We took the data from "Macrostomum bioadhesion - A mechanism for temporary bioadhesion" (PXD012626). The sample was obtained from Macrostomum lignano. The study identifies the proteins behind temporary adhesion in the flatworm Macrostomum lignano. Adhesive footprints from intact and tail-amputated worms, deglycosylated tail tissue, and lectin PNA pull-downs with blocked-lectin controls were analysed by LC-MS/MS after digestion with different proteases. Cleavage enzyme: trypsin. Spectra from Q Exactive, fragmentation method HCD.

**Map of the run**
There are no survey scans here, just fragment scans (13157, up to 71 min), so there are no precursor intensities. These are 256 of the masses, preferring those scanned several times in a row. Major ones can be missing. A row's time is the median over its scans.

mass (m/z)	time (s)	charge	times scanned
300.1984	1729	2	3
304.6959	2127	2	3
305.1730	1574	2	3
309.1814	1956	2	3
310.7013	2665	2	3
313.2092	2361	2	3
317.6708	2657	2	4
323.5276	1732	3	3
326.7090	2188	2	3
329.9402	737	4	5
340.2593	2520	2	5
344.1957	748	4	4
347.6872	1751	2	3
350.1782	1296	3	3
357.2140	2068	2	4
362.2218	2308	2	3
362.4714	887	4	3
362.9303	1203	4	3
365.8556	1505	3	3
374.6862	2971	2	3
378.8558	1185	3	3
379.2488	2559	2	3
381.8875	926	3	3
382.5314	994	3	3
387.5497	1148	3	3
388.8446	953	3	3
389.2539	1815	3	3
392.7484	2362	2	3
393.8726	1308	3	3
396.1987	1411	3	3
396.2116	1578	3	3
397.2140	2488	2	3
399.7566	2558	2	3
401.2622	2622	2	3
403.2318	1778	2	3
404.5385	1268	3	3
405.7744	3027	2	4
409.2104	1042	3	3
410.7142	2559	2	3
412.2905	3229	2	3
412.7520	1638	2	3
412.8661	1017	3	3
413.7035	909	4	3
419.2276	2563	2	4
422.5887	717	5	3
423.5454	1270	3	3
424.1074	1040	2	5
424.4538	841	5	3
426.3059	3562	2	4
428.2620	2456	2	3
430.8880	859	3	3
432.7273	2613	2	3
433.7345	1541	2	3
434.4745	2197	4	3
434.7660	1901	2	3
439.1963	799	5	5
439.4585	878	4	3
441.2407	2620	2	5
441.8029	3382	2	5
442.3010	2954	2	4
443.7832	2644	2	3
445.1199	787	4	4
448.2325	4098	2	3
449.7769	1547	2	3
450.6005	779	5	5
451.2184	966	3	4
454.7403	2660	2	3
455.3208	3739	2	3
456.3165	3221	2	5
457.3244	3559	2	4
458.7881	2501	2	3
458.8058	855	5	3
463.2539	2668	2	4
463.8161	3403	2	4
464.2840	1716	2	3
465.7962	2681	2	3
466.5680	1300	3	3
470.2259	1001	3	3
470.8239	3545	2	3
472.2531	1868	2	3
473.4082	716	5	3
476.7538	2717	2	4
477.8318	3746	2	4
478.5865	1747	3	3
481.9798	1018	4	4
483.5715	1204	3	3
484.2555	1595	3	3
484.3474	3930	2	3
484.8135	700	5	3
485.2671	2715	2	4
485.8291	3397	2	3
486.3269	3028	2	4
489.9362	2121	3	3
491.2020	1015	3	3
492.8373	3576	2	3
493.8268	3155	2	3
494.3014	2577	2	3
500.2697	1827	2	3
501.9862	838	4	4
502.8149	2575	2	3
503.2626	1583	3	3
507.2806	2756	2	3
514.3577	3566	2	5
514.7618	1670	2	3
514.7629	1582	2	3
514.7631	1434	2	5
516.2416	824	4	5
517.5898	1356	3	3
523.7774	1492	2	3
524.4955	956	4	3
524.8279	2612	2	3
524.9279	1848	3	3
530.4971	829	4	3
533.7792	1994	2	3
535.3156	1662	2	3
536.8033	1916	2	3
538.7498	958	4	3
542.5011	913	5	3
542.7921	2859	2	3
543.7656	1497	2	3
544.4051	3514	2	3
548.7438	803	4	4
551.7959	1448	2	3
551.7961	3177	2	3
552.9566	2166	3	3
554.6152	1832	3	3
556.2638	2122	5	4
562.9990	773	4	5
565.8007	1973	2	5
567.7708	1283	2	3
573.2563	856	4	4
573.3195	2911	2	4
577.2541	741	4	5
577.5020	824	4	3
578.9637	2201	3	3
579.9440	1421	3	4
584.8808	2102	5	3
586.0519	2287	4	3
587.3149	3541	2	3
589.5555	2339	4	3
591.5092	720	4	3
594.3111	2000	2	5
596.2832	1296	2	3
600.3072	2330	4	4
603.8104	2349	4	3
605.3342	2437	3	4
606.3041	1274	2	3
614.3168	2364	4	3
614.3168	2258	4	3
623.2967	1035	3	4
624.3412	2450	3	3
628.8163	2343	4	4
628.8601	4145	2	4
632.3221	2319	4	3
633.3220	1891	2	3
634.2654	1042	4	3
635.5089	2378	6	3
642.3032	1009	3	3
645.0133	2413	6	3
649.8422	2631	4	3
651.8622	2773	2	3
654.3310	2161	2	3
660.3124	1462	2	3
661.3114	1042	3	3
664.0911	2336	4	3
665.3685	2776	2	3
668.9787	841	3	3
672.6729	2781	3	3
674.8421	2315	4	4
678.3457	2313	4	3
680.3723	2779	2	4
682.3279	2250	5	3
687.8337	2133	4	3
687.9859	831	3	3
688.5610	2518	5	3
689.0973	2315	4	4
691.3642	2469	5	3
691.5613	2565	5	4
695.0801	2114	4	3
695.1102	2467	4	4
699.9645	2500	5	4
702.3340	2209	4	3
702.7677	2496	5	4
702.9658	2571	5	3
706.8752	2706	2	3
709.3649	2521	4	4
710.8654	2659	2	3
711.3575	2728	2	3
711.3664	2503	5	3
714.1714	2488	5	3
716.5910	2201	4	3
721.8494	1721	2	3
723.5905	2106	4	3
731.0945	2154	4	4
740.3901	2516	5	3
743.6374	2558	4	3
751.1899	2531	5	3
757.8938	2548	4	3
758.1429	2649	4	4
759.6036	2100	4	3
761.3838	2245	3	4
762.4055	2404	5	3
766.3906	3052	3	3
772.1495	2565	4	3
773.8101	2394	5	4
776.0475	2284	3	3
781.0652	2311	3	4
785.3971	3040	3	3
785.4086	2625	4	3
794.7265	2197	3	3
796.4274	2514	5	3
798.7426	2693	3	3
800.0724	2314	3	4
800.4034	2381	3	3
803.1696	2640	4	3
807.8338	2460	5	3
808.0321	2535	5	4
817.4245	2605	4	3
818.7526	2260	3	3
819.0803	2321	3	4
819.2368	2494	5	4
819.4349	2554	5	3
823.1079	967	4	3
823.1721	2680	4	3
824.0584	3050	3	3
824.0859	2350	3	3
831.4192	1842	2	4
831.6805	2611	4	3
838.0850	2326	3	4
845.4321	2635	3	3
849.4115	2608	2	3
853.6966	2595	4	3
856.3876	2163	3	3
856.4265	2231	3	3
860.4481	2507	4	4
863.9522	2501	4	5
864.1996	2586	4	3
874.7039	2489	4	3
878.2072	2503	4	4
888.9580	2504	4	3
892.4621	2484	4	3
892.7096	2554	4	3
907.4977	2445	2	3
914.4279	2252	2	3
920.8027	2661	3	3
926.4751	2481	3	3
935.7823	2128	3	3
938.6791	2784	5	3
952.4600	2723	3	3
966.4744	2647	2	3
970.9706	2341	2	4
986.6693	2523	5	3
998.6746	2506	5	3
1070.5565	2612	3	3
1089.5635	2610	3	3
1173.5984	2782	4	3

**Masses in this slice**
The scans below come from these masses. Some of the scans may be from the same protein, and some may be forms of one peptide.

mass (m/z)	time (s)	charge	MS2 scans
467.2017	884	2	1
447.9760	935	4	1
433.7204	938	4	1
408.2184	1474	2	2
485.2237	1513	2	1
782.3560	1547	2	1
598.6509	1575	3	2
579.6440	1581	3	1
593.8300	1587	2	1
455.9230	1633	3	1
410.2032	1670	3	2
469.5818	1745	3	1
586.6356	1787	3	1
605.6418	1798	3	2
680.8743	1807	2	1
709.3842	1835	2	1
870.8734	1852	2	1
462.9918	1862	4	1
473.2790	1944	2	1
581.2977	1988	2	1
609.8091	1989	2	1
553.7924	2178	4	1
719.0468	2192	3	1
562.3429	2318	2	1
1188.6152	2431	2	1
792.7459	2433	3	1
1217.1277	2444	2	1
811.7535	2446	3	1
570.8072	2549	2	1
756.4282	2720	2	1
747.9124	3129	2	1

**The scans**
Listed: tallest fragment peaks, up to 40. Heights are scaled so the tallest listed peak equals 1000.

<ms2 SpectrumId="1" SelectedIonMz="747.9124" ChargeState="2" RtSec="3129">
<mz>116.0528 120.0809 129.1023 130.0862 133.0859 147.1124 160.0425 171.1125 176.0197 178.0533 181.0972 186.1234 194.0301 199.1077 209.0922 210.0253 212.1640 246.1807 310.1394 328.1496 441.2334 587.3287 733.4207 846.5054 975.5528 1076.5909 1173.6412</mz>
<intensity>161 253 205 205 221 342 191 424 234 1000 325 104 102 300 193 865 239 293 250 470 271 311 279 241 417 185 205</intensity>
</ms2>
Peak assignments: 147.1124 [y1]; 246.1807 [y2]; 733.4207 [y6]; 846.5054 [y7]; 975.5528 [y8]; 1076.5909 [y9]; 1173.6412 [y10]; 587.3287 [y10^2]; 209.0922 [b2]; 129.1023 [y1-H2O]; 130.0862 [y1-NH3]; 181.0972 [a2]; 310.1394 [internal PTE-H2O]; 328.1496 [internal PTE]; 441.2334 [internal IPTE]
Putative peptide: [-17.0265]-QPIPTELWTSIVK (confidence 99%)

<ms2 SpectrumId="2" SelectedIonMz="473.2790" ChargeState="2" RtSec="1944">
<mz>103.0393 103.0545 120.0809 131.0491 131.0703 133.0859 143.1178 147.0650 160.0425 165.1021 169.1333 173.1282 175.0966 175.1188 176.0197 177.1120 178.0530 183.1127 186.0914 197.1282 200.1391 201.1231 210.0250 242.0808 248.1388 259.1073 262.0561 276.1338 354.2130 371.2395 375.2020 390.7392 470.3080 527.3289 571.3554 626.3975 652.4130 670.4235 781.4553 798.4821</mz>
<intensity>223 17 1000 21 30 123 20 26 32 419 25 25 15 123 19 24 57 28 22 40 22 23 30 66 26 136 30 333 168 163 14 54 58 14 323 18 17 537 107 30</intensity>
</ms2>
Peak assignments: 175.1188 [y1]; 371.2395 [y3]; 470.3080 [y4]; 571.3554 [y5]; 670.4235 [y6]; 798.4821 [y7]; 276.1338 [b2]; 375.2020 [b3]; 354.2130 [y3-NH3]; 652.4130 [y6-H2O]; 781.4553 [y7-NH3]; 390.7392 [y7-H2O^2]; 259.1073 [b2-NH3]; 248.1388 [a2]; 169.1333 [internal VP-CO]; 173.1282 [internal VT-CO]; 183.1127 [internal VT-H2O]; 197.1282 [internal VP]; 201.1231 [internal VT]; 120.0809 [imm. F]
Putative peptide: FQVTVPVR (confidence 99%)

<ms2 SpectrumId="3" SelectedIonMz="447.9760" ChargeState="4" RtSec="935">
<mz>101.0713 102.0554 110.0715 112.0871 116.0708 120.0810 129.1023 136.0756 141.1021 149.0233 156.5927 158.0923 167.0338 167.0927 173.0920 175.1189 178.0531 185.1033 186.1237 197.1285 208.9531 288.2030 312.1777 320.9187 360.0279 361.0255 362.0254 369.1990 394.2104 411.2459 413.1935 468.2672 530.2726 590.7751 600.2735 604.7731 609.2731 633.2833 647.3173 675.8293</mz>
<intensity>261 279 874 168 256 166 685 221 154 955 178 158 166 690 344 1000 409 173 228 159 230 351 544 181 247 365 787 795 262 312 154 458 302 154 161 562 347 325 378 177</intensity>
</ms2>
Peak assignments: 175.1189 [y1]; 369.1990 [y2]; 185.1033 [y2^2]; 468.2672 [y3]; 394.2104 [y9^3]; 530.2726 [y12^3]; 609.2731 [b5]; 604.7731 [b10^2]; 158.0923 [y1-NH3]; 173.0920 [a2]; 101.0713 [imm. Q]; 102.0554 [imm. E]; 110.0715 [imm. H]; 112.0871 [imm. R-NH3]
Putative peptide: AEHRDEREGQLVH[+57.0215]R (confidence 30%)

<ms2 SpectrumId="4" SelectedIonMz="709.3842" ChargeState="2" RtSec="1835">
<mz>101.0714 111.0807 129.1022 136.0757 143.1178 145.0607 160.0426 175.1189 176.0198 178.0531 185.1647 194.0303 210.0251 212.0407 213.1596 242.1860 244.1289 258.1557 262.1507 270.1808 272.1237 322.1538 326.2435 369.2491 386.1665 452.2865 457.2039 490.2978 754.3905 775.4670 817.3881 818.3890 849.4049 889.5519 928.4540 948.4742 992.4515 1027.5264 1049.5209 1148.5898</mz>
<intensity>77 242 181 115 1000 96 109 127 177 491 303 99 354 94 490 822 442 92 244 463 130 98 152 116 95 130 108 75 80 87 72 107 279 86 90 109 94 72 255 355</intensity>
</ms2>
Peak assignments: 175.1189 [y1]; 262.1507 [y2]; 849.4049 [y8]; 948.4742 [y9]; 1049.5209 [y10]; 1148.5898 [y11]; 270.1808 [b2]; 369.2491 [b3]; 452.2865 [b4-H2O]; 143.1178 [a1]; 242.1860 [a2]
Putative peptide: [+57.0215]-IVVTVGTVTNDSR (confidence 50%)

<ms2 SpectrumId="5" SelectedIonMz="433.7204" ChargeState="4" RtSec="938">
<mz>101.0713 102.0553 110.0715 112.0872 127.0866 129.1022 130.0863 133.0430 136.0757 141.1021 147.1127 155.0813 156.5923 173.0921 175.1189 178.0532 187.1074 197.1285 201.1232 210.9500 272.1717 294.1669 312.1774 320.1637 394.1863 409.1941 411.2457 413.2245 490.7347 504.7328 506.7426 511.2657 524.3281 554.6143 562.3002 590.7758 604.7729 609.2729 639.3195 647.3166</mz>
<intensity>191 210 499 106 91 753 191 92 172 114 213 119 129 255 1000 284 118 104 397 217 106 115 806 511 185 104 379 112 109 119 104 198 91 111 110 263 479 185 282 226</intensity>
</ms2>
Peak assignments: 175.1189 [y1]; 312.1774 [y2]; 156.5923 [y2^2]; 411.2457 [y3]; 524.3281 [y4]; 562.3002 [y9^2]; 511.2657 [y12^3]; 609.2729 [b5]; 604.7729 [b10^2]; 294.1669 [y2-H2O]; 173.0921 [a2]; 409.1941 [internal HRD]; 101.0713 [imm. Q]; 102.0553 [imm. E]; 110.0715 [imm. H]; 112.0872 [imm. R-NH3]
Putative peptide: AEHRDEREGQLVHR (confidence 90%)

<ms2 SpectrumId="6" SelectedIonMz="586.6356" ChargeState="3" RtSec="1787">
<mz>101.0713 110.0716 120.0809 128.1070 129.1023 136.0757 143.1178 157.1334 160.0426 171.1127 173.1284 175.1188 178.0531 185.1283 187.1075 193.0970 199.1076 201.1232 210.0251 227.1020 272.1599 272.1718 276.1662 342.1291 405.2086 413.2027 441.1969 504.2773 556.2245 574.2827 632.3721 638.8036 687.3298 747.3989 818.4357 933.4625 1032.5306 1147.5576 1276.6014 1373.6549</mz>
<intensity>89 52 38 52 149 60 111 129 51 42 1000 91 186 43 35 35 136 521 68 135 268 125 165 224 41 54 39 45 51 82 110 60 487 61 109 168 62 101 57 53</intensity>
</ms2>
Peak assignments: 175.1188 [y1]; 276.1662 [y2]; 405.2086 [y3]; 504.2773 [y4]; 632.3721 [y5]; 747.3989 [y6]; 818.4357 [y7]; 933.4625 [y8]; 1032.5306 [y9]; 1147.5576 [y10]; 574.2827 [y10^2]; 1276.6014 [y11]; 638.8036 [y11^2]; 1373.6549 [y12]; 687.3298 [y12^2]; 201.1232 [b2]; 272.1599 [b3]; 173.1284 [a2]; 143.1178 [internal VA-CO]; 157.1334 [internal AL-CO]; 171.1127 [internal VA]; 185.1283 [internal AL]; 199.1076 [internal PE-CO]; 227.1020 [internal PE]; 342.1291 [internal PED]; 441.1969 [internal PEDV]; 556.2245 [internal PEDVD]
Putative peptide: TVALPEDVDADKVETR (confidence 99%)

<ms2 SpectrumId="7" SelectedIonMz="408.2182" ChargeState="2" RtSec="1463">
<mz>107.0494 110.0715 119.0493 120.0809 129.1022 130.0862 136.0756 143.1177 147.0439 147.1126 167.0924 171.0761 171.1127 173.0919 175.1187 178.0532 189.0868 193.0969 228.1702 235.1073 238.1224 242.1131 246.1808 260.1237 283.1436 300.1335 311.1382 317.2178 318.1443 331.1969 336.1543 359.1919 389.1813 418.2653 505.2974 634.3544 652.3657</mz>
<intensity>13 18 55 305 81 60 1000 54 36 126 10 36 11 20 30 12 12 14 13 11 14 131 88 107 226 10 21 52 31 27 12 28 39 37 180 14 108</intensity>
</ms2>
Peak assignments: 147.1126 [y1]; 246.1808 [y2]; 317.2178 [y3]; 418.2653 [y4]; 505.2974 [y5]; 652.3657 [y6]; 311.1382 [b2]; 129.1022 [y1-H2O]; 130.0862 [y1-NH3]; 228.1702 [y2-H2O]; 634.3544 [y6-H2O]; 283.1436 [a2]; 143.1177 [internal AV-CO]; 171.0761 [internal ST-H2O]; 171.1127 [internal AV]; 173.0919 [internal TA]; 189.0868 [internal ST]; 235.1073 [internal FS]; 242.1131 [internal STA-H2O]; 260.1237 [internal STA]; 318.1443 [internal FST-H2O]; 336.1543 [internal FST]; 359.1919 [internal STAV]; 120.0809 [imm. F]; 136.0756 [imm. Y]
Putative peptide: YFSTAVK (confidence 99%)

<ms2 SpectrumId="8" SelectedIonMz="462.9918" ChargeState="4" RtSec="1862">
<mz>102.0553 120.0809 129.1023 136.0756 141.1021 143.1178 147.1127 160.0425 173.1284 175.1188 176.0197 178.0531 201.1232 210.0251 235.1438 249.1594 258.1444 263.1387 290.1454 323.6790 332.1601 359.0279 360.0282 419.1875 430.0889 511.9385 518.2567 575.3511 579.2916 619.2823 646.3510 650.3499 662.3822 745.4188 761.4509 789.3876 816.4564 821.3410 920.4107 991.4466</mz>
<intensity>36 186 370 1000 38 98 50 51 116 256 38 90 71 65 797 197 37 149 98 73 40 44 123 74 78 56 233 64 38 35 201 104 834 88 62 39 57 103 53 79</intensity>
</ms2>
Peak assignments: 175.1188 [y1]; 290.1454 [y2]; 419.1875 [y3]; 518.2567 [y4]; 646.3510 [y5]; 323.6790 [y5^2]; 745.4188 [y6]; 816.4564 [y7]; 511.9385 [y13^3]; 579.2916 [y15^3]; 201.1232 [b2]; 173.1284 [a2]; 102.0553 [imm. E]; 120.0809 [imm. F]
Putative peptide: LSDFRADEVAVKVEDR (confidence 99%)

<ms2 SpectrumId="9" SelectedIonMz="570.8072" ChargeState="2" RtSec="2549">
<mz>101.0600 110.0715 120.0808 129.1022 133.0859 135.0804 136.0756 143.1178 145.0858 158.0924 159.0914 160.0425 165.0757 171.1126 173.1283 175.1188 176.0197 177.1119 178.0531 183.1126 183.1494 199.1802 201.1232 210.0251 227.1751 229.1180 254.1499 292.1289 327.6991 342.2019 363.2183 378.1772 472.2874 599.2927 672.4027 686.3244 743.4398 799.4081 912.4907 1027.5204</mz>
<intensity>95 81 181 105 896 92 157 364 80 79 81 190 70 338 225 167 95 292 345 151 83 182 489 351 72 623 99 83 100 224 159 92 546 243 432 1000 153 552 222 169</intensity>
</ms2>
Peak assignments: 175.1188 [y1]; 599.2927 [y5]; 686.3244 [y6]; 799.4081 [y7]; 912.4907 [y8]; 1027.5204 [y9]; 229.1180 [b2]; 342.2019 [b3]; 158.0924 [y1-NH3]; 378.1772 [y3-NH3]; 201.1232 [a2]; 199.1802 [internal IL-CO]; 227.1751 [internal IL]; 292.1289 [internal SGF]; 120.0808 [imm. F]; 136.0756 [imm. Y]
Putative peptide: IDILSGFYGR (confidence 99%)

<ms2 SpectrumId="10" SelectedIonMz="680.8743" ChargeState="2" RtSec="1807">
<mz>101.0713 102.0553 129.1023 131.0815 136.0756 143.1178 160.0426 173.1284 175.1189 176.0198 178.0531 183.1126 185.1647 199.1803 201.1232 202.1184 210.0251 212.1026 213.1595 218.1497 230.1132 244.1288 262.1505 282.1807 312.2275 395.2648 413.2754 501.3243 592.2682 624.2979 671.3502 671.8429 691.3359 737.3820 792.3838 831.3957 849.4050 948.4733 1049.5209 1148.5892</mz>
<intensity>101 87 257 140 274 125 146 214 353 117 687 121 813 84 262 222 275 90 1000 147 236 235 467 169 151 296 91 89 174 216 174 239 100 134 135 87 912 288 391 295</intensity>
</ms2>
Peak assignments: 175.1189 [y1]; 262.1505 [y2]; 592.2682 [y5]; 691.3359 [y6]; 792.3838 [y7]; 849.4050 [y8]; 948.4733 [y9]; 1049.5209 [y10]; 1148.5892 [y11]; 213.1595 [b2]; 312.2275 [b3]; 413.2754 [b4]; 831.3957 [y8-H2O]; 395.2648 [b4-H2O]; 185.1647 [a2]; 173.1284 [internal VT-CO]; 183.1126 [internal VT-H2O]; 201.1232 [internal VT]
Putative peptide: IVVTVGTVTNDSR (confidence 99%)

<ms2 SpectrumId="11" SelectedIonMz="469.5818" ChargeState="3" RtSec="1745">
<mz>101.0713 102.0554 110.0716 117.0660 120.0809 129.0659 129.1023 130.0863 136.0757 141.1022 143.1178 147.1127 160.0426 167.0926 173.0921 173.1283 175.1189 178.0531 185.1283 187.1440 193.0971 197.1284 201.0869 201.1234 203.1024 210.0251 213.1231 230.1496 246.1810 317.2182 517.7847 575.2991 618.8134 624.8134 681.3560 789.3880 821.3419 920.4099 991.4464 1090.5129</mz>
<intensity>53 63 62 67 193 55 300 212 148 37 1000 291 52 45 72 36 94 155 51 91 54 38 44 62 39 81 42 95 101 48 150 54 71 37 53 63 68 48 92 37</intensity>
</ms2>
Peak assignments: 147.1127 [y1]; 246.1810 [y2]; 317.2182 [y3]; 517.7847 [y9^2]; 575.2991 [y10^2]; 618.8134 [y11^2]; 991.4464 [b8]; 1090.5129 [b9]; 129.1023 [y1-H2O]; 130.0863 [y1-NH3]; 143.1178 [a1]; 230.1496 [a2]; 102.0554 [imm. E]; 120.0809 [imm. F]
Putative peptide: [+57.0215]-LSDFRADEVAVK (confidence 85%)

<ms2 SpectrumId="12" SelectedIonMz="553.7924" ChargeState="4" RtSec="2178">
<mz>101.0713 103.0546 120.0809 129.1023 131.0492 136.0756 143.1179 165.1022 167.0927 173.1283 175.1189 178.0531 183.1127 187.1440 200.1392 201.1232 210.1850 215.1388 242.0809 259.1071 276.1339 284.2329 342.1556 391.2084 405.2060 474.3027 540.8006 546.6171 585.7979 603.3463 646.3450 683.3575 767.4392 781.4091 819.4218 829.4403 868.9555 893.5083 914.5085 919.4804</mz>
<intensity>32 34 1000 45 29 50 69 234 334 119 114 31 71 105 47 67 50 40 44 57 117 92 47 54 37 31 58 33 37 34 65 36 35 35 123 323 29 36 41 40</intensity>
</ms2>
Peak assignments: 175.1189 [y1]; 474.3027 [y4]; 603.3463 [y5]; 829.4403 [y7]; 585.7979 [y9^2]; 819.4218 [y13^2]; 546.6171 [y13^3]; 868.9555 [y14^2]; 646.3450 [y16^3]; 276.1339 [b2]; 259.1071 [b2-NH3]; 683.3575 [b11-H2O^2]; 173.1283 [internal VT-CO]; 183.1127 [internal VT-H2O]; 201.1232 [internal VT]; 342.1556 [internal FH[+57.0215]]; 101.0713 [imm. Q]; 120.0809 [imm. F]
Putative peptide: FQVTVPVRDFH[+57.0215]PEEVTVR (confidence 70%)

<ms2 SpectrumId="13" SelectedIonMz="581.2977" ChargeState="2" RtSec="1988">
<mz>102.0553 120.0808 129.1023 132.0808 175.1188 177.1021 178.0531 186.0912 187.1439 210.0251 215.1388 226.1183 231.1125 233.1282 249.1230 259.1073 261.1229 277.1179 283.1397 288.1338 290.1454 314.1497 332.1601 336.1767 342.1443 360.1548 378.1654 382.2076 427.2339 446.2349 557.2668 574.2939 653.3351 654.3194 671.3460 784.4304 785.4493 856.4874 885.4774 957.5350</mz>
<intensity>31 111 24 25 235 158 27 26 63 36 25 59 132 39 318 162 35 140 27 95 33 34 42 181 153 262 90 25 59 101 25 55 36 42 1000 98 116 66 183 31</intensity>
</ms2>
Peak assignments: 175.1188 [y1]; 290.1454 [y2]; 446.2349 [y4]; 574.2939 [y5]; 671.3460 [y6]; 336.1767 [y6^2]; 784.4304 [y7]; 885.4774 [y8]; 277.1179 [b2]; 378.1654 [b3]; 557.2668 [y5-NH3]; 653.3351 [y6-H2O]; 654.3194 [y6-NH3]; 259.1073 [b2-H2O]; 360.1548 [b3-H2O]; 102.0553 [a1]; 249.1230 [a2]; 187.1439 [internal TL-CO]; 215.1388 [internal TL]; 226.1183 [internal PQ]; 283.1397 [internal PQG]; 382.2076 [internal PQGV]; 120.0808 [imm. F]
Putative peptide: EFTLPQGVDR (confidence 99%)

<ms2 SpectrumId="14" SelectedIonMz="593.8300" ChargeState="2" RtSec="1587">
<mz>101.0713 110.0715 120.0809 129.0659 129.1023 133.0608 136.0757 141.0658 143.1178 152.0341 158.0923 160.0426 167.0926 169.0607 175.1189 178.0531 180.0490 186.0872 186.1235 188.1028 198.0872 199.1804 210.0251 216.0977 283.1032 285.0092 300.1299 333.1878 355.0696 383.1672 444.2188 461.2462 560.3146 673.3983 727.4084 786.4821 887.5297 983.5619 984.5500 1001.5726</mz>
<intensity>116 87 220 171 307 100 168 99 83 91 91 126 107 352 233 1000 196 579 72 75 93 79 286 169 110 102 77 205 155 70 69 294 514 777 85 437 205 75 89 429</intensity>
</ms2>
Peak assignments: 175.1189 [y1]; 333.1878 [y3]; 461.2462 [y4]; 560.3146 [y5]; 673.3983 [y6]; 786.4821 [y7]; 887.5297 [y8]; 1001.5726 [y9]; 186.0872 [b2]; 300.1299 [b3]; 444.2188 [y4-NH3]; 983.5619 [y9-H2O]; 984.5500 [y9-NH3]; 169.0607 [b2-NH3]; 283.1032 [b3-NH3]; 383.1672 [b4-H2O]; 158.0923 [a2]; 188.1028 [internal NT-CO]; 198.0872 [internal NT-H2O]; 216.0977 [internal NT]; 101.0713 [imm. Q]
Putative peptide: GQNTLLVQGTR (confidence 99%)

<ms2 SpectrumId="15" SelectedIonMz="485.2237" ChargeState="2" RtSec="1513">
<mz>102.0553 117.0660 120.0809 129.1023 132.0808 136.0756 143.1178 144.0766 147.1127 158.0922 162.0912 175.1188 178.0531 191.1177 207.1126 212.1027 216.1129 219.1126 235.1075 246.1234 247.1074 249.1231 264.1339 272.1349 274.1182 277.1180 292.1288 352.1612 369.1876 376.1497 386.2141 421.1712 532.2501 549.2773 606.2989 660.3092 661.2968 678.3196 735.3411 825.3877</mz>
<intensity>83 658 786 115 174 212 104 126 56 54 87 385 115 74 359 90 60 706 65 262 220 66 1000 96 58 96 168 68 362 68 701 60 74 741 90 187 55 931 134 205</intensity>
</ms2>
Peak assignments: 175.1188 [y1]; 386.2141 [y3]; 549.2773 [y4]; 678.3196 [y5]; 825.3877 [y6]; 292.1288 [b2]; 421.1712 [b3]; 158.0922 [y1-NH3]; 272.1349 [y2-NH3]; 369.1876 [y3-NH3]; 532.2501 [y4-NH3]; 660.3092 [y5-H2O]; 661.2968 [y5-NH3]; 274.1182 [b2-H2O]; 117.0660 [a1]; 264.1339 [a2]; 212.1027 [internal PN]; 249.1231 [internal FE-CO]; 277.1180 [internal FE]; 102.0553 [imm. E]; 120.0809 [imm. F]; 136.0756 [imm. Y]
Putative peptide: [+57.0215]-SFEYPNR (confidence 85%)

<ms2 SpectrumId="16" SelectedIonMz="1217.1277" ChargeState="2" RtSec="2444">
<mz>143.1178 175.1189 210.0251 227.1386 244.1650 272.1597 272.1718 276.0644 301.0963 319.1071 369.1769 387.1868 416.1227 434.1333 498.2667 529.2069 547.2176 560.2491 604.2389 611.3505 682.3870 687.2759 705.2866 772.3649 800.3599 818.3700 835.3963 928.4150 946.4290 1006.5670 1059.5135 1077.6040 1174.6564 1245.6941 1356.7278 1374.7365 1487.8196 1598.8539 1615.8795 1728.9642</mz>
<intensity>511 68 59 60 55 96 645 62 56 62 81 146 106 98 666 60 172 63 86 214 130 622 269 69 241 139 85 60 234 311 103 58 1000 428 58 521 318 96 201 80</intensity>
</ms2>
Peak assignments: 175.1189 [y1]; 272.1718 [y2]; 498.2667 [y4]; 611.3505 [y5]; 682.3870 [y6]; 1006.5670 [y9]; 1077.6040 [y10]; 1174.6564 [y11]; 1245.6941 [y12]; 1374.7365 [y13]; 1487.8196 [y14]; 1615.8795 [y15]; 1728.9642 [y16]; 272.1597 [b2]; 387.1868 [b3]; 547.2176 [b4]; 604.2389 [b5]; 705.2866 [b6]; 818.3700 [b7]; 946.4290 [b8]; 1059.5135 [b9]; 1356.7278 [y13-H2O]; 1598.8539 [y15-NH3]; 369.1769 [b3-H2O]; 529.2069 [b4-H2O]; 687.2759 [b6-H2O]; 800.3599 [b7-H2O]; 928.4150 [b8-H2O]; 143.1178 [a1]; 244.1650 [a2]; 276.0644 [internal DC[+57.0215]]; 301.0963 [internal C[+57.0215]GT-H2O]; 319.1071 [internal C[+57.0215]GT]; 434.1333 [internal TDC[+57.0215]G]
Putative peptide: [+57.0215]-LTDC[+57.0215]GTLQIEAPAPNLALPEPR (confidence 75%)

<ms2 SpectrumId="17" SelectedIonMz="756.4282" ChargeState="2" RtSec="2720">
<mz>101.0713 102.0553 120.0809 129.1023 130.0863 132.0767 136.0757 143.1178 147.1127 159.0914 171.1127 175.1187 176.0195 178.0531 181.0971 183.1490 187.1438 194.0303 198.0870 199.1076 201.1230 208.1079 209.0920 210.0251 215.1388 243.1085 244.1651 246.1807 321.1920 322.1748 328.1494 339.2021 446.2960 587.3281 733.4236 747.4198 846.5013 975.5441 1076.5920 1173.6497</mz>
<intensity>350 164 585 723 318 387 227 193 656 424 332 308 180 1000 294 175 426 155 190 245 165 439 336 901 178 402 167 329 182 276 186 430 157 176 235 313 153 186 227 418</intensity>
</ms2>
Relative to scan 1, this peptide measures about 17.03 Da heavier. Shared peaks include scan 1's y1, y2, y6, y7, y8, y9, y10 and y10^2.
Peak assignments: 147.1127 [y1]; 246.1807 [y2]; 446.2960 [y4]; 733.4236 [y6]; 846.5013 [y7]; 975.5441 [y8]; 1076.5920 [y9]; 1173.6497 [y10]; 587.3281 [y10^2]; 339.2021 [b3]; 129.1023 [y1-H2O]; 130.0863 [y1-NH3]; 208.1079 [b2-H2O]; 209.0920 [b2-NH3]; 321.1920 [b3-H2O]; 322.1748 [b3-NH3]; 101.0713 [a1]; 747.4198 [precursor-H2O^2]; 171.1127 [internal PT-CO]; 181.0971 [internal PT-H2O]; 199.1076 [internal PT]; 201.1230 [internal SI]; 328.1494 [internal PTE]; 102.0553 [imm. E]; 159.0914 [imm. W]
Putative peptide: QPIPTELWTSIVK (confidence 99%)

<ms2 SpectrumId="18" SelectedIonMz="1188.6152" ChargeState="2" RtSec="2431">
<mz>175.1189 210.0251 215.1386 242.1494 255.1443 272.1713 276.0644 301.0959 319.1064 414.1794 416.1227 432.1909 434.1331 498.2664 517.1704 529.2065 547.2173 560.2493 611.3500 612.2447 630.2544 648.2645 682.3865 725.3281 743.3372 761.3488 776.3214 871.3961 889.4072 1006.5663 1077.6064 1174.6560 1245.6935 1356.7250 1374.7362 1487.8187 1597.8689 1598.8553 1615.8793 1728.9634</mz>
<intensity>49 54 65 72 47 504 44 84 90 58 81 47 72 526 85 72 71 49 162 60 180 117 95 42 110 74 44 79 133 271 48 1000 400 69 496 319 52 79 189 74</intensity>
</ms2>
Peak assignments: 175.1189 [y1]; 272.1713 [y2]; 498.2664 [y4]; 611.3500 [y5]; 682.3865 [y6]; 1006.5663 [y9]; 1077.6064 [y10]; 1174.6560 [y11]; 1245.6935 [y12]; 1374.7362 [y13]; 1487.8187 [y14]; 1615.8793 [y15]; 1728.9634 [y16]; 215.1386 [b2]; 547.2173 [b5]; 648.2645 [b6]; 761.3488 [b7]; 889.4072 [b8]; 255.1443 [y2-NH3]; 1356.7250 [y13-H2O]; 1597.8689 [y15-H2O]; 1598.8553 [y15-NH3]; 529.2065 [b5-H2O]; 630.2544 [b6-H2O]; 743.3372 [b7-H2O]; 871.3961 [b8-H2O]; 242.1494 [internal LQ]; 276.0644 [internal DC[+57.0215]]; 301.0959 [internal C[+57.0215]GT-H2O]; 319.1064 [internal C[+57.0215]GT]; 432.1909 [internal C[+57.0215]GTL]; 434.1331 [internal TDC[+57.0215]G]
Putative peptide: LTDC[+57.0215]GTLQIEAPAPNLALPEPR (confidence 99%)

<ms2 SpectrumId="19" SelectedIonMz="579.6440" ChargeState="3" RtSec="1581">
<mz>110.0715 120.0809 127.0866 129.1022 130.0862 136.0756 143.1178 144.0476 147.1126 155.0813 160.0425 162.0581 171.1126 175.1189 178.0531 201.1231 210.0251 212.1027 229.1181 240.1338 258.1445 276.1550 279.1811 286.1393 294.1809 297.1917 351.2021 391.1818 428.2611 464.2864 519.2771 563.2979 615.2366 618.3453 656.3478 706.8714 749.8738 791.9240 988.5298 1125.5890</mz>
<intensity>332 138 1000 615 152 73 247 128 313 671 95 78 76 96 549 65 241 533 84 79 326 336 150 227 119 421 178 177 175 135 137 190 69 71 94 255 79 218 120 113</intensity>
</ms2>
Peak assignments: 147.1126 [y1]; 276.1550 [y2]; 391.1818 [y3]; 519.2771 [y4]; 618.3453 [y5]; 988.5298 [y8]; 1125.5890 [y9]; 563.2979 [y9^2]; 656.3478 [y11^2]; 706.8714 [y12^2]; 791.9240 [y14^2]; 155.0813 [b2]; 212.1027 [b3]; 129.1022 [y1-H2O]; 130.0862 [y1-NH3]; 258.1445 [y2-H2O]; 127.0866 [a2]; 143.1178 [internal GI-CO]; 171.1126 [internal GI]; 110.0715 [imm. H]
Putative peptide: GPGITSVHEQLVKDEK (confidence 99%)

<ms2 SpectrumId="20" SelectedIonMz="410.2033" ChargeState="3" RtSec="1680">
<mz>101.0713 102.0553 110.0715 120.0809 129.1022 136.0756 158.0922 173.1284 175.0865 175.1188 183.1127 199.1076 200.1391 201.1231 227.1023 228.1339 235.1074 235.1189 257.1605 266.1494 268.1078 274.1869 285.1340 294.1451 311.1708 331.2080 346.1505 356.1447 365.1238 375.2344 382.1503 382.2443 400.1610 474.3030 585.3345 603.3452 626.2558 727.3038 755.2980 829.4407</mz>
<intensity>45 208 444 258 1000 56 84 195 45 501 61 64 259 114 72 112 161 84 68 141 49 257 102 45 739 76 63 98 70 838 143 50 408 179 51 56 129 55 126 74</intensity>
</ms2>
Peak assignments: 175.1188 [y1]; 274.1869 [y2]; 375.2344 [y3]; 474.3030 [y4]; 603.3452 [y5]; 829.4407 [y7]; 400.1610 [b3]; 626.2558 [b5]; 755.2980 [b6]; 158.0922 [y1-NH3]; 257.1605 [y2-NH3]; 585.3345 [y5-H2O]; 382.1503 [b3-H2O]; 235.1074 [a2]; 727.3038 [a6]; 173.1284 [internal VT-CO]; 183.1127 [internal VT-H2O]; 199.1076 [internal PE-CO]; 201.1231 [internal VT]; 227.1023 [internal PE]; 235.1189 [internal HP]; 285.1340 [internal FH]; 356.1447 [internal PEE]; 102.0553 [imm. E]; 110.0715 [imm. H]; 120.0809 [imm. F]
Putative peptide: DFHPEEVTVR (confidence 99%)

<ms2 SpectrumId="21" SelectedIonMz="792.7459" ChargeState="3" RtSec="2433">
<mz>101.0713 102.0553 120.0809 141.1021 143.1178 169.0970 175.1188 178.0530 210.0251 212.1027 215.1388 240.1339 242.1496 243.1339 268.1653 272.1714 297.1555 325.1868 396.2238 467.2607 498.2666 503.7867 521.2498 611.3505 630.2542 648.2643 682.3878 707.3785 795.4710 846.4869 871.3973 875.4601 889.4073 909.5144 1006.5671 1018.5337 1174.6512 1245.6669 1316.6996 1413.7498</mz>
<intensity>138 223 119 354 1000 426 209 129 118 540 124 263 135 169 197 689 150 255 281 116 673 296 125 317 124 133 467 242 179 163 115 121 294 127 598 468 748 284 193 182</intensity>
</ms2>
Same neutral mass as scan 18, in a different charge state and at about the same time. The peaks in common include scan 18's b8, y1, y2, y4, y5, y6, y9 and y11.
Peak assignments: 175.1188 [y1]; 272.1714 [y2]; 498.2666 [y4]; 611.3505 [y5]; 682.3878 [y6]; 795.4710 [y7]; 909.5144 [y8]; 1006.5671 [y9]; 503.7867 [y9^2]; 1174.6512 [y11]; 215.1388 [b2]; 648.2643 [b6]; 889.4073 [b8]; 630.2542 [b6-H2O]; 871.3973 [b8-H2O]; 141.1021 [internal AP-CO]; 169.0970 [internal AP]; 212.1027 [internal PN]; 240.1339 [internal APA]; 242.1496 [internal LQ]; 243.1339 [internal IE]; 325.1868 [internal PNL]; 396.2238 [internal APNL]; 101.0713 [imm. Q]; 102.0553 [imm. E]
Putative peptide: LTDC[+57.0215]GTLQIEAPAPNLALPEPR (confidence 99%)

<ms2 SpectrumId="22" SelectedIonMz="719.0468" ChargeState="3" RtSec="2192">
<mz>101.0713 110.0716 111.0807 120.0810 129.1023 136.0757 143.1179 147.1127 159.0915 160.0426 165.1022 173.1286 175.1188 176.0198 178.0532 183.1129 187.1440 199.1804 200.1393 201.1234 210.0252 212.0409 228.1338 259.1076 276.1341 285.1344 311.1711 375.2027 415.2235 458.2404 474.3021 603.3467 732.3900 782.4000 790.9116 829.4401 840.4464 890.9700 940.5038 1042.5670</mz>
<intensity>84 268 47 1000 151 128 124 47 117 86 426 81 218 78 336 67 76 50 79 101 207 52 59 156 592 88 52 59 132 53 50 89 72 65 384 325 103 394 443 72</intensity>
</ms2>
Compared with scan 20, the neutral mass is about 926.53 Da heavier. The peaks in common include that scan's y1, y4, y5 and y7.
Peak assignments: 175.1188 [y1]; 474.3021 [y4]; 603.3467 [y5]; 732.3900 [y6]; 829.4401 [y7]; 415.2235 [y7^2]; 790.9116 [y13^2]; 840.4464 [y14^2]; 940.5038 [y16^2]; 276.1341 [b2]; 375.2027 [b3]; 1042.5670 [b9]; 782.4000 [y13-NH3^2]; 259.1076 [b2-NH3]; 458.2404 [b4-H2O]; 173.1286 [internal VT-CO]; 183.1129 [internal VT-H2O]; 200.1393 [internal QV-CO]; 201.1234 [internal VT]; 228.1338 [internal QV]; 285.1344 [internal FH]; 101.0713 [imm. Q]; 110.0716 [imm. H]; 120.0810 [imm. F]
Putative peptide: FQVTVPVRDFHPEEVTVR (confidence 99%)

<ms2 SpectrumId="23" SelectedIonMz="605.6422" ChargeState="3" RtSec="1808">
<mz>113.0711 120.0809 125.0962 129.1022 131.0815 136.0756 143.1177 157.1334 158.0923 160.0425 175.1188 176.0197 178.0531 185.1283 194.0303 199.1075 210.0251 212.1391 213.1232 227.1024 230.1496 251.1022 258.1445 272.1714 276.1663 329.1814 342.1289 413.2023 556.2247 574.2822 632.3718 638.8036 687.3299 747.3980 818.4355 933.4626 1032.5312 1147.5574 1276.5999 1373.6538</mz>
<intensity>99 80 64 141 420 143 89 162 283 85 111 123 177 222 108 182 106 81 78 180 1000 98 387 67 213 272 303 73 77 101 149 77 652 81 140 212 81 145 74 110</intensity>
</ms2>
Against scan 6, the neutral mass is about 57.02 Da heavier. The peaks in common include that scan's y8, y9, y10, y10^2, y11, y11^2, y12 and y12^2. Moved by the same mass: scan 6's b2 to 258.1445, b3 to 329.1814.
Peak assignments: 175.1188 [y1]; 276.1663 [y2]; 632.3718 [y5]; 747.3980 [y6]; 818.4355 [y7]; 933.4626 [y8]; 1032.5312 [y9]; 1147.5574 [y10]; 574.2822 [y10^2]; 1276.5999 [y11]; 638.8036 [y11^2]; 1373.6538 [y12]; 687.3299 [y12^2]; 258.1445 [b2]; 329.1814 [b3]; 158.0923 [y1-NH3]; 131.0815 [a1]; 230.1496 [a2]; 157.1334 [internal AL-CO]; 185.1283 [internal AL]; 199.1075 [internal PE-CO]; 227.1024 [internal PE]; 342.1289 [internal PED]; 556.2247 [internal PEDVD]
Putative peptide: [+57.0215]-TVALPEDVDADKVETR (confidence 65%)

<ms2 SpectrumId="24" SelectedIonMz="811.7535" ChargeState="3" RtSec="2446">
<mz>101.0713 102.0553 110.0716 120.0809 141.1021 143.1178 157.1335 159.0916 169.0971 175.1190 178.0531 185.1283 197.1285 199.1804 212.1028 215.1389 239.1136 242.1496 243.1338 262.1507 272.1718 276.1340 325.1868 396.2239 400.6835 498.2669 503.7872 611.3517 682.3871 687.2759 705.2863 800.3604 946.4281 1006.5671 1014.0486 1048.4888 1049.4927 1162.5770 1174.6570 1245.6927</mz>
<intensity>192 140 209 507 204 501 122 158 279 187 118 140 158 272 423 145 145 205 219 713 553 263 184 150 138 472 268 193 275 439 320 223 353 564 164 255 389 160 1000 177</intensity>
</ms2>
Relative to scan 21, this peptide measures about 57.02 Da heavier. Recurring here: that scan's y1, y2, y4, y5, y6, y9, y9^2 and y11. Shifted by that mass: scan 21's b6 to 705.2863, b8 to 946.4281.
Peak assignments: 175.1190 [y1]; 272.1718 [y2]; 498.2669 [y4]; 611.3517 [y5]; 682.3871 [y6]; 1006.5671 [y9]; 503.7872 [y9^2]; 1174.6570 [y11]; 1245.6927 [y12]; 215.1389 [b2]; 705.2863 [b6]; 946.4281 [b8]; 197.1285 [b2-H2O]; 687.2759 [b6-H2O]; 800.3604 [b7-H2O]; 141.1021 [internal AP-CO]; 157.1335 [internal LA-CO]; 169.0971 [internal AP]; 185.1283 [internal LA]; 212.1028 [internal PN]; 242.1496 [internal LQ]; 243.1338 [internal IE]; 325.1868 [internal PNL]; 396.2239 [internal APNL]; 101.0713 [imm. Q]; 102.0553 [imm. E]
Putative peptide: LTD[+57.0215]C[+57.0215]GTLQIEAPAPNLALPEPR (confidence 55%) / [+57.0215]-LTDC[+57.0215]GTLQIEAPAPNLALPEPR (confidence 15%)
Localization is not certain.

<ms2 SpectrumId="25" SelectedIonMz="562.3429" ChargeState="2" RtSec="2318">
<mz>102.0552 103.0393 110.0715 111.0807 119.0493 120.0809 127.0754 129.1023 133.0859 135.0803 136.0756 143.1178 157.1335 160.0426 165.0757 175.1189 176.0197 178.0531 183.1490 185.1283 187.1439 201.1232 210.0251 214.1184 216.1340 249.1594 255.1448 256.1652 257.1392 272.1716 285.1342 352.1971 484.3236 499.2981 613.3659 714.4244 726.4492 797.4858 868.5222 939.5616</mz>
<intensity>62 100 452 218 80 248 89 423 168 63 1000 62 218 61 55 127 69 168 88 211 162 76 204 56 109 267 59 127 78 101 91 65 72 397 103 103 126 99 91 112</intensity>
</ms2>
Peak assignments: 175.1189 [y1]; 272.1716 [y2]; 484.3236 [y4]; 613.3659 [y5]; 726.4492 [y6]; 797.4858 [y7]; 868.5222 [y8]; 939.5616 [y9]; 185.1283 [b2]; 256.1652 [b3]; 255.1448 [y2-NH3]; 157.1335 [a2]; 214.1184 [internal AAA]; 102.0552 [imm. E]
Putative peptide: ALAAALEVIPR (confidence 99%)

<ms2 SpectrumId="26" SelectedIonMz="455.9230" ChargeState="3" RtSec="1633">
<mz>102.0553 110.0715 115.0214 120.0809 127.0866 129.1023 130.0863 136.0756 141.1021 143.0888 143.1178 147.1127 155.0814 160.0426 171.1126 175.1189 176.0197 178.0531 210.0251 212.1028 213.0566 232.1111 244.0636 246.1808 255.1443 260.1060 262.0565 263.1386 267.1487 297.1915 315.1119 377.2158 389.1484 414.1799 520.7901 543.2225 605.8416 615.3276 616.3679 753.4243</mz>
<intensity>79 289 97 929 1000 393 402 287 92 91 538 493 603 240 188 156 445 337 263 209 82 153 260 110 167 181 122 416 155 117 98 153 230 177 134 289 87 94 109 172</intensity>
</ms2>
Peak assignments: 147.1127 [y1]; 246.1808 [y2]; 616.3679 [y5]; 753.4243 [y6]; 377.2158 [y6^2]; 520.7901 [y9^2]; 605.8416 [y11^2]; 155.0814 [b2]; 212.1028 [b3]; 129.1023 [y1-H2O]; 130.0863 [y1-NH3]; 127.0866 [a2]; 102.0553 [imm. E]; 110.0715 [imm. H]
Putative peptide: GPGITSVHEQLVK selected as M+1 (confidence 99%)

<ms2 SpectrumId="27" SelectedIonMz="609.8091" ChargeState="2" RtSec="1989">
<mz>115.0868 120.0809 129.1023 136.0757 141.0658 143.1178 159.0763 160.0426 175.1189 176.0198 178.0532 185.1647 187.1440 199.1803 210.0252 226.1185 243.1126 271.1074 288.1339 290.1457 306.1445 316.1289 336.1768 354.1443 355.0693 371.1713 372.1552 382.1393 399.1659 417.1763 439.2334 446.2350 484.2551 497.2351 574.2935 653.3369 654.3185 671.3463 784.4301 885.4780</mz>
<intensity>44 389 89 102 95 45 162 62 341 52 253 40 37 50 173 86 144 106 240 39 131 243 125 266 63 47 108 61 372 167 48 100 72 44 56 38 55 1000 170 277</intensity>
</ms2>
Relative to scan 13, this peptide measures about 57.02 Da heavier. The peaks in common include that scan's y1, y2, y4, y5, y6, y6^2, y7 and y8.
Peak assignments: 175.1189 [y1]; 290.1457 [y2]; 446.2350 [y4]; 574.2935 [y5]; 671.3463 [y6]; 336.1768 [y6^2]; 784.4301 [y7]; 885.4780 [y8]; 653.3369 [y6-H2O]; 654.3185 [y6-NH3]; 316.1289 [b2-H2O]; 417.1763 [b3-H2O]; 159.0763 [a1]; 306.1445 [a2]; 226.1185 [internal PQ]; 497.2351 [internal PQGVD]; 120.0809 [imm. F]
Putative peptide: [+57.0215]-EFTLPQGVDR (confidence 55%) / E[+57.0215]FTLPQGVDR (confidence 15%)
Localization is not certain.

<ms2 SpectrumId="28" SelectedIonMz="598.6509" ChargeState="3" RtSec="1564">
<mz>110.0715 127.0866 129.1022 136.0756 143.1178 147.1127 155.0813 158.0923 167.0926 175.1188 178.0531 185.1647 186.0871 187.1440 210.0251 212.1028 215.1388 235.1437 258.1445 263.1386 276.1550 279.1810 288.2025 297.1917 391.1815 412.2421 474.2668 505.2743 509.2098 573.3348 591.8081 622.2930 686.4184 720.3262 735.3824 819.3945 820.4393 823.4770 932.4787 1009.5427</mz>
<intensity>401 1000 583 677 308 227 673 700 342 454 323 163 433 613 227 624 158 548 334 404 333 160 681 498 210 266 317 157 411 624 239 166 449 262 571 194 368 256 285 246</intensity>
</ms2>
Peak assignments: 147.1127 [y1]; 276.1550 [y2]; 391.1815 [y3]; 591.8081 [y9^2]; 735.3824 [y12^2]; 820.4393 [y14^2]; 155.0813 [b2]; 212.1028 [b3]; 129.1022 [y1-H2O]; 258.1445 [y2-H2O]; 127.0866 [a2]; 110.0715 [imm. H]
Putative peptide: GPGITSVH[+57.0215]EQLVKDEK (confidence 30%)

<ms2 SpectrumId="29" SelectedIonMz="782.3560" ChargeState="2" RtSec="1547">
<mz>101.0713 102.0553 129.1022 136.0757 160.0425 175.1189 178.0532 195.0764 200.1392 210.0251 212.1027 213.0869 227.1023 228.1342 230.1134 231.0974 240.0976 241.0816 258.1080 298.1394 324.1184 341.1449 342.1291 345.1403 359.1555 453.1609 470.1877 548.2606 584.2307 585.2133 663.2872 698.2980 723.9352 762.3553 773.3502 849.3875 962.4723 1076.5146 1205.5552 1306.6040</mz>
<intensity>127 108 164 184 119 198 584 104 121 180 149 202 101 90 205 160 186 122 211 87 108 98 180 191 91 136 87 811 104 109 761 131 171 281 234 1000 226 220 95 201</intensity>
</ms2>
Peak assignments: 175.1189 [y1]; 548.2606 [y5]; 663.2872 [y6]; 762.3553 [y7]; 849.3875 [y8]; 962.4723 [y9]; 1076.5146 [y10]; 1205.5552 [y11]; 1306.6040 [y12]; 258.1080 [b2]; 359.1555 [b3]; 240.0976 [b2-H2O]; 241.0816 [b2-NH3]; 341.1449 [b3-H2O]; 342.1291 [b3-NH3]; 470.1877 [b4-H2O]; 584.2307 [b5-H2O]; 585.2133 [b5-NH3]; 698.2980 [b6-NH3]; 101.0713 [a1]; 230.1134 [a2]; 773.3502 [precursor-H2O^2]; 200.1392 [internal NI-CO]; 213.0869 [internal ET-H2O]; 228.1342 [internal NI]; 231.0974 [internal ET]; 345.1403 [internal TEN]; 102.0553 [imm. E]
Putative peptide: QETENISVN[+0.9840]GGC[+57.0215]VR (confidence 99%)

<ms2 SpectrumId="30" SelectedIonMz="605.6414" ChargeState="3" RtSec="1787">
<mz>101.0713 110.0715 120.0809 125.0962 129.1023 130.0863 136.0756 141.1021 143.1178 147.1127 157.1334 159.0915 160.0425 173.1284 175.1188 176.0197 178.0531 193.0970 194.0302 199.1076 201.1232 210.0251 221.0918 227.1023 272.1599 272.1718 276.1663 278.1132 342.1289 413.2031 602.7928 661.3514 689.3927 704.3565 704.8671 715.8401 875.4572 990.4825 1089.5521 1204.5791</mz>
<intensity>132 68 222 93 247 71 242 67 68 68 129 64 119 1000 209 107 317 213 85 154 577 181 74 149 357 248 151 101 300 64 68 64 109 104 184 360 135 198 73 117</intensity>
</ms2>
Peak assignments: 175.1188 [y1]; 276.1663 [y2]; 689.3927 [y5]; 875.4572 [y7]; 990.4825 [y8]; 1089.5521 [y9]; 1204.5791 [y10]; 602.7928 [y10^2]; 715.8401 [y12^2]; 201.1232 [b2]; 272.1599 [b3]; 173.1284 [a2]; 199.1076 [internal PE-CO]; 227.1023 [internal PE]; 342.1289 [internal PED]
Putative peptide: TVALPEDVDADK[+57.0215]VETR (confidence 40%) / TVALPEDVDADKVE[+57.0215]TR (confidence 30%)
Localization is not certain.

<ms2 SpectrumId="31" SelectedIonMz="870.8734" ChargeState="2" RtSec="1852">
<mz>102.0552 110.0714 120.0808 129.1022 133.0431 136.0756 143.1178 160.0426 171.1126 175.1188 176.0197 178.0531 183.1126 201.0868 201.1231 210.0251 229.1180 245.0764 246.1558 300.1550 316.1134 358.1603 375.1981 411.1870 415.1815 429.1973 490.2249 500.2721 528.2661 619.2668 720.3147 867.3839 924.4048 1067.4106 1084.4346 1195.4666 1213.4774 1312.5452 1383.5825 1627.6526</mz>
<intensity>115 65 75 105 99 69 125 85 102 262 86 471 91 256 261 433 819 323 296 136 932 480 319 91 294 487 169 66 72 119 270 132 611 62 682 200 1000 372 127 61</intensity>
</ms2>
Peak assignments: 175.1188 [y1]; 246.1558 [y2]; 375.1981 [y3]; 490.2249 [y4]; 619.2668 [y5]; 720.3147 [y6]; 867.3839 [y7]; 924.4048 [y8]; 1084.4346 [y9]; 1213.4774 [y10]; 1312.5452 [y11]; 1383.5825 [y12]; 1627.6526 [y14]; 229.1180 [b2]; 358.1603 [b3]; 429.1973 [b4]; 528.2661 [b5]; 1067.4106 [y9-NH3]; 1195.4666 [y10-H2O]; 411.1870 [b4-H2O]; 201.1231 [a2]; 500.2721 [a5]; 143.1178 [internal AV-CO]; 171.1126 [internal AV]; 201.0868 [internal EA]; 245.0764 [internal DE]; 300.1550 [internal EAV]; 316.1134 [internal DEA]; 415.1815 [internal DEAV]; 102.0552 [imm. E]; 120.0808 [imm. F]; 133.0431 [imm. C(cam)]
Putative peptide: IDEAVEC[+57.0215]GFTEDEAR (confidence 99%)

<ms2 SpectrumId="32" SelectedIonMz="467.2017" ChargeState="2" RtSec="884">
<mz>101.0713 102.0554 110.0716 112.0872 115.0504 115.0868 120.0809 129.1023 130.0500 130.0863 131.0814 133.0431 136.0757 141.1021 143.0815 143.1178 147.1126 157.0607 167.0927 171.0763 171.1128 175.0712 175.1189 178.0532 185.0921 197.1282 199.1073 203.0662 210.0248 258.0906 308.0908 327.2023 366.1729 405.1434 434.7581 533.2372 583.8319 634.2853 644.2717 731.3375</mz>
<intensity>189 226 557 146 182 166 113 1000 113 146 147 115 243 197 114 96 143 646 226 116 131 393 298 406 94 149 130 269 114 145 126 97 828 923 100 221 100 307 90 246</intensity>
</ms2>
Peak assignments: 308.0908 [y2]; 405.1434 [y3]; 533.2372 [y4]; 634.2853 [y5]; 731.3375 [y6]; 366.1729 [y6^2]; 203.0662 [b2]; 130.0500 [y1-H2O]; 175.0712 [a2]; 327.2023 [internal PTK]; 102.0554 [imm. E]; 133.0431 [imm. C(cam)]
Putative peptide: SDPTKPC[+57.0215]E (confidence 99%)

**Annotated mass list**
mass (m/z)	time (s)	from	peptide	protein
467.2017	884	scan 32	SDPTKPC[+57.0215]E	VWFC domain-containing protein (A0A267DFU7)
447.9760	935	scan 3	AEHRDEREGQLVH[+57.0215]R (only a guess)	SHSP domain-containing protein (A0A267EKQ7), if the peptide is right
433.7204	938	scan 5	AEHRDEREGQLVHR	SHSP domain-containing protein (A0A267EKQ7)
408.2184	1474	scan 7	YFSTAVK	SHSP domain-containing protein (A0A267EKQ7)
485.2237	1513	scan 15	[+57.0215]-SFEYPNR	SHSP domain-containing protein (A0A267EKQ7)
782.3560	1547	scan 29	QETENISVN[+0.9840]GGC[+57.0215]VR	a variant or close relative of VWFC domain-containing protein (A0A267DFU7)
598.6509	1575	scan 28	GPGITSVH[+57.0215]EQLVKDEK (only a guess)	SHSP domain-containing protein (A0A267EKQ7), if the peptide is right
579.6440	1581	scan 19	GPGITSVHEQLVKDEK	SHSP domain-containing protein (A0A267EKQ7)
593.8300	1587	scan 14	GQNTLLVQGTR	Ribosomal_L18e/L15P domain-containing protein (A0A1I8I563)
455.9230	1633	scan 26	GPGITSVHEQLVK selected as M+1	SHSP domain-containing protein (A0A267EKQ7)
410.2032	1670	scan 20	DFHPEEVTVR	SHSP domain-containing protein (A0A267EKQ7)
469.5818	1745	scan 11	[+57.0215]-LSDFRADEVAVK	SHSP domain-containing protein (A0A267EKQ7)
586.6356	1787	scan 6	TVALPEDVDADKVETR	SHSP domain-containing protein (A0A267EKQ7)
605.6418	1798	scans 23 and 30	[+57.0215]-TVALPEDVDADKVETR (uncertain)	SHSP domain-containing protein (A0A267EKQ7), if the peptide is right
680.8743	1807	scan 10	IVVTVGTVTNDSR	Ribosomal_L18e/L15P domain-containing protein (A0A1I8I563)
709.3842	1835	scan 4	[+57.0215]-IVVTVGTVTNDSR (uncertain)	Ribosomal_L18e/L15P domain-containing protein (A0A1I8I563), if the peptide is right
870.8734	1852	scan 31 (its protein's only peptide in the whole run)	IDEAVEC[+57.0215]GFTEDEAR	Uncharacterized protein (A0A267EYE2) (rests on one peptide)
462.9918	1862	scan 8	LSDFRADEVAVKVEDR	SHSP domain-containing protein (A0A267EKQ7)
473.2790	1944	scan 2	FQVTVPVR	SHSP domain-containing protein (A0A267EKQ7)
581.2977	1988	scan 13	EFTLPQGVDR	SHSP domain-containing protein (A0A267EKQ7)
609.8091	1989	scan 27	[+57.0215]-EFTLPQGVDR (uncertain)	SHSP domain-containing protein (A0A267EKQ7), if the peptide is right
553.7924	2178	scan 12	FQVTVPVRDFH[+57.0215]PEEVTVR (uncertain)	SHSP domain-containing protein (A0A267EKQ7), if the peptide is right
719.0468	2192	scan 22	FQVTVPVRDFHPEEVTVR	SHSP domain-containing protein (A0A267EKQ7)
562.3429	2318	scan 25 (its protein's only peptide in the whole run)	ALAAALEVIPR	Uncharacterized protein (A0A267G1D9) (rests on one peptide)
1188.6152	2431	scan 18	LTDC[+57.0215]GTLQIEAPAPNLALPEPR	SHSP domain-containing protein (A0A267EKQ7)
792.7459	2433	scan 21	LTDC[+57.0215]GTLQIEAPAPNLALPEPR	SHSP domain-containing protein (A0A267EKQ7)
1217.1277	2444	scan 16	[+57.0215]-LTDC[+57.0215]GTLQIEAPAPNLALPEPR (uncertain)	SHSP domain-containing protein (A0A267EKQ7), if the peptide is right
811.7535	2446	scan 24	LTD[+57.0215]C[+57.0215]GTLQIEAPAPNLALPEPR (uncertain)	SHSP domain-containing protein (A0A267EKQ7), if the peptide is right
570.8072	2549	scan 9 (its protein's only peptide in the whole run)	IDILSGFYGR	SUEL-type lectin domain-containing protein (A0A267DXW6) (rests on one peptide)
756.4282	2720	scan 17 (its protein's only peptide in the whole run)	QPIPTELWTSIVK	RIIa domain-containing protein (A0A1I8HGE6) (rests on one peptide)
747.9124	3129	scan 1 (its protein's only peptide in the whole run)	[-17.0265]-QPIPTELWTSIVK	RIIa domain-containing protein (A0A1I8HGE6) (rests on one peptide)

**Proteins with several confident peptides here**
- Scans 2, 5, 6, 7, 8, 11, 13, 15, 18, 19, 20, 21, 22 and 26: 13 peptides of SHSP domain-containing protein (BOX15_Mlig011207g2, A0A267EKQ7). These scans cover residues 12-18, 57-79, 99-114, 159-174, 180-197, 207-220, 225-234 and 241-262 of its 275 residues. Scans 3, 12, 16, 23, 24, 27, 28 and 30 may belong here too.
- Scans 10 and 14: 2 peptides of Ribosomal_L18e/L15P domain-containing protein (A0A1I8I563). These scans cover residues 93-105 and 147-157 of its 1142 residues. Scan 4 may belong here too.
- Scans 29 and 32: 2 peptides of VWFC domain-containing protein (BOX15_Mlig025292g2, A0A267DFU7) or of its close relatives.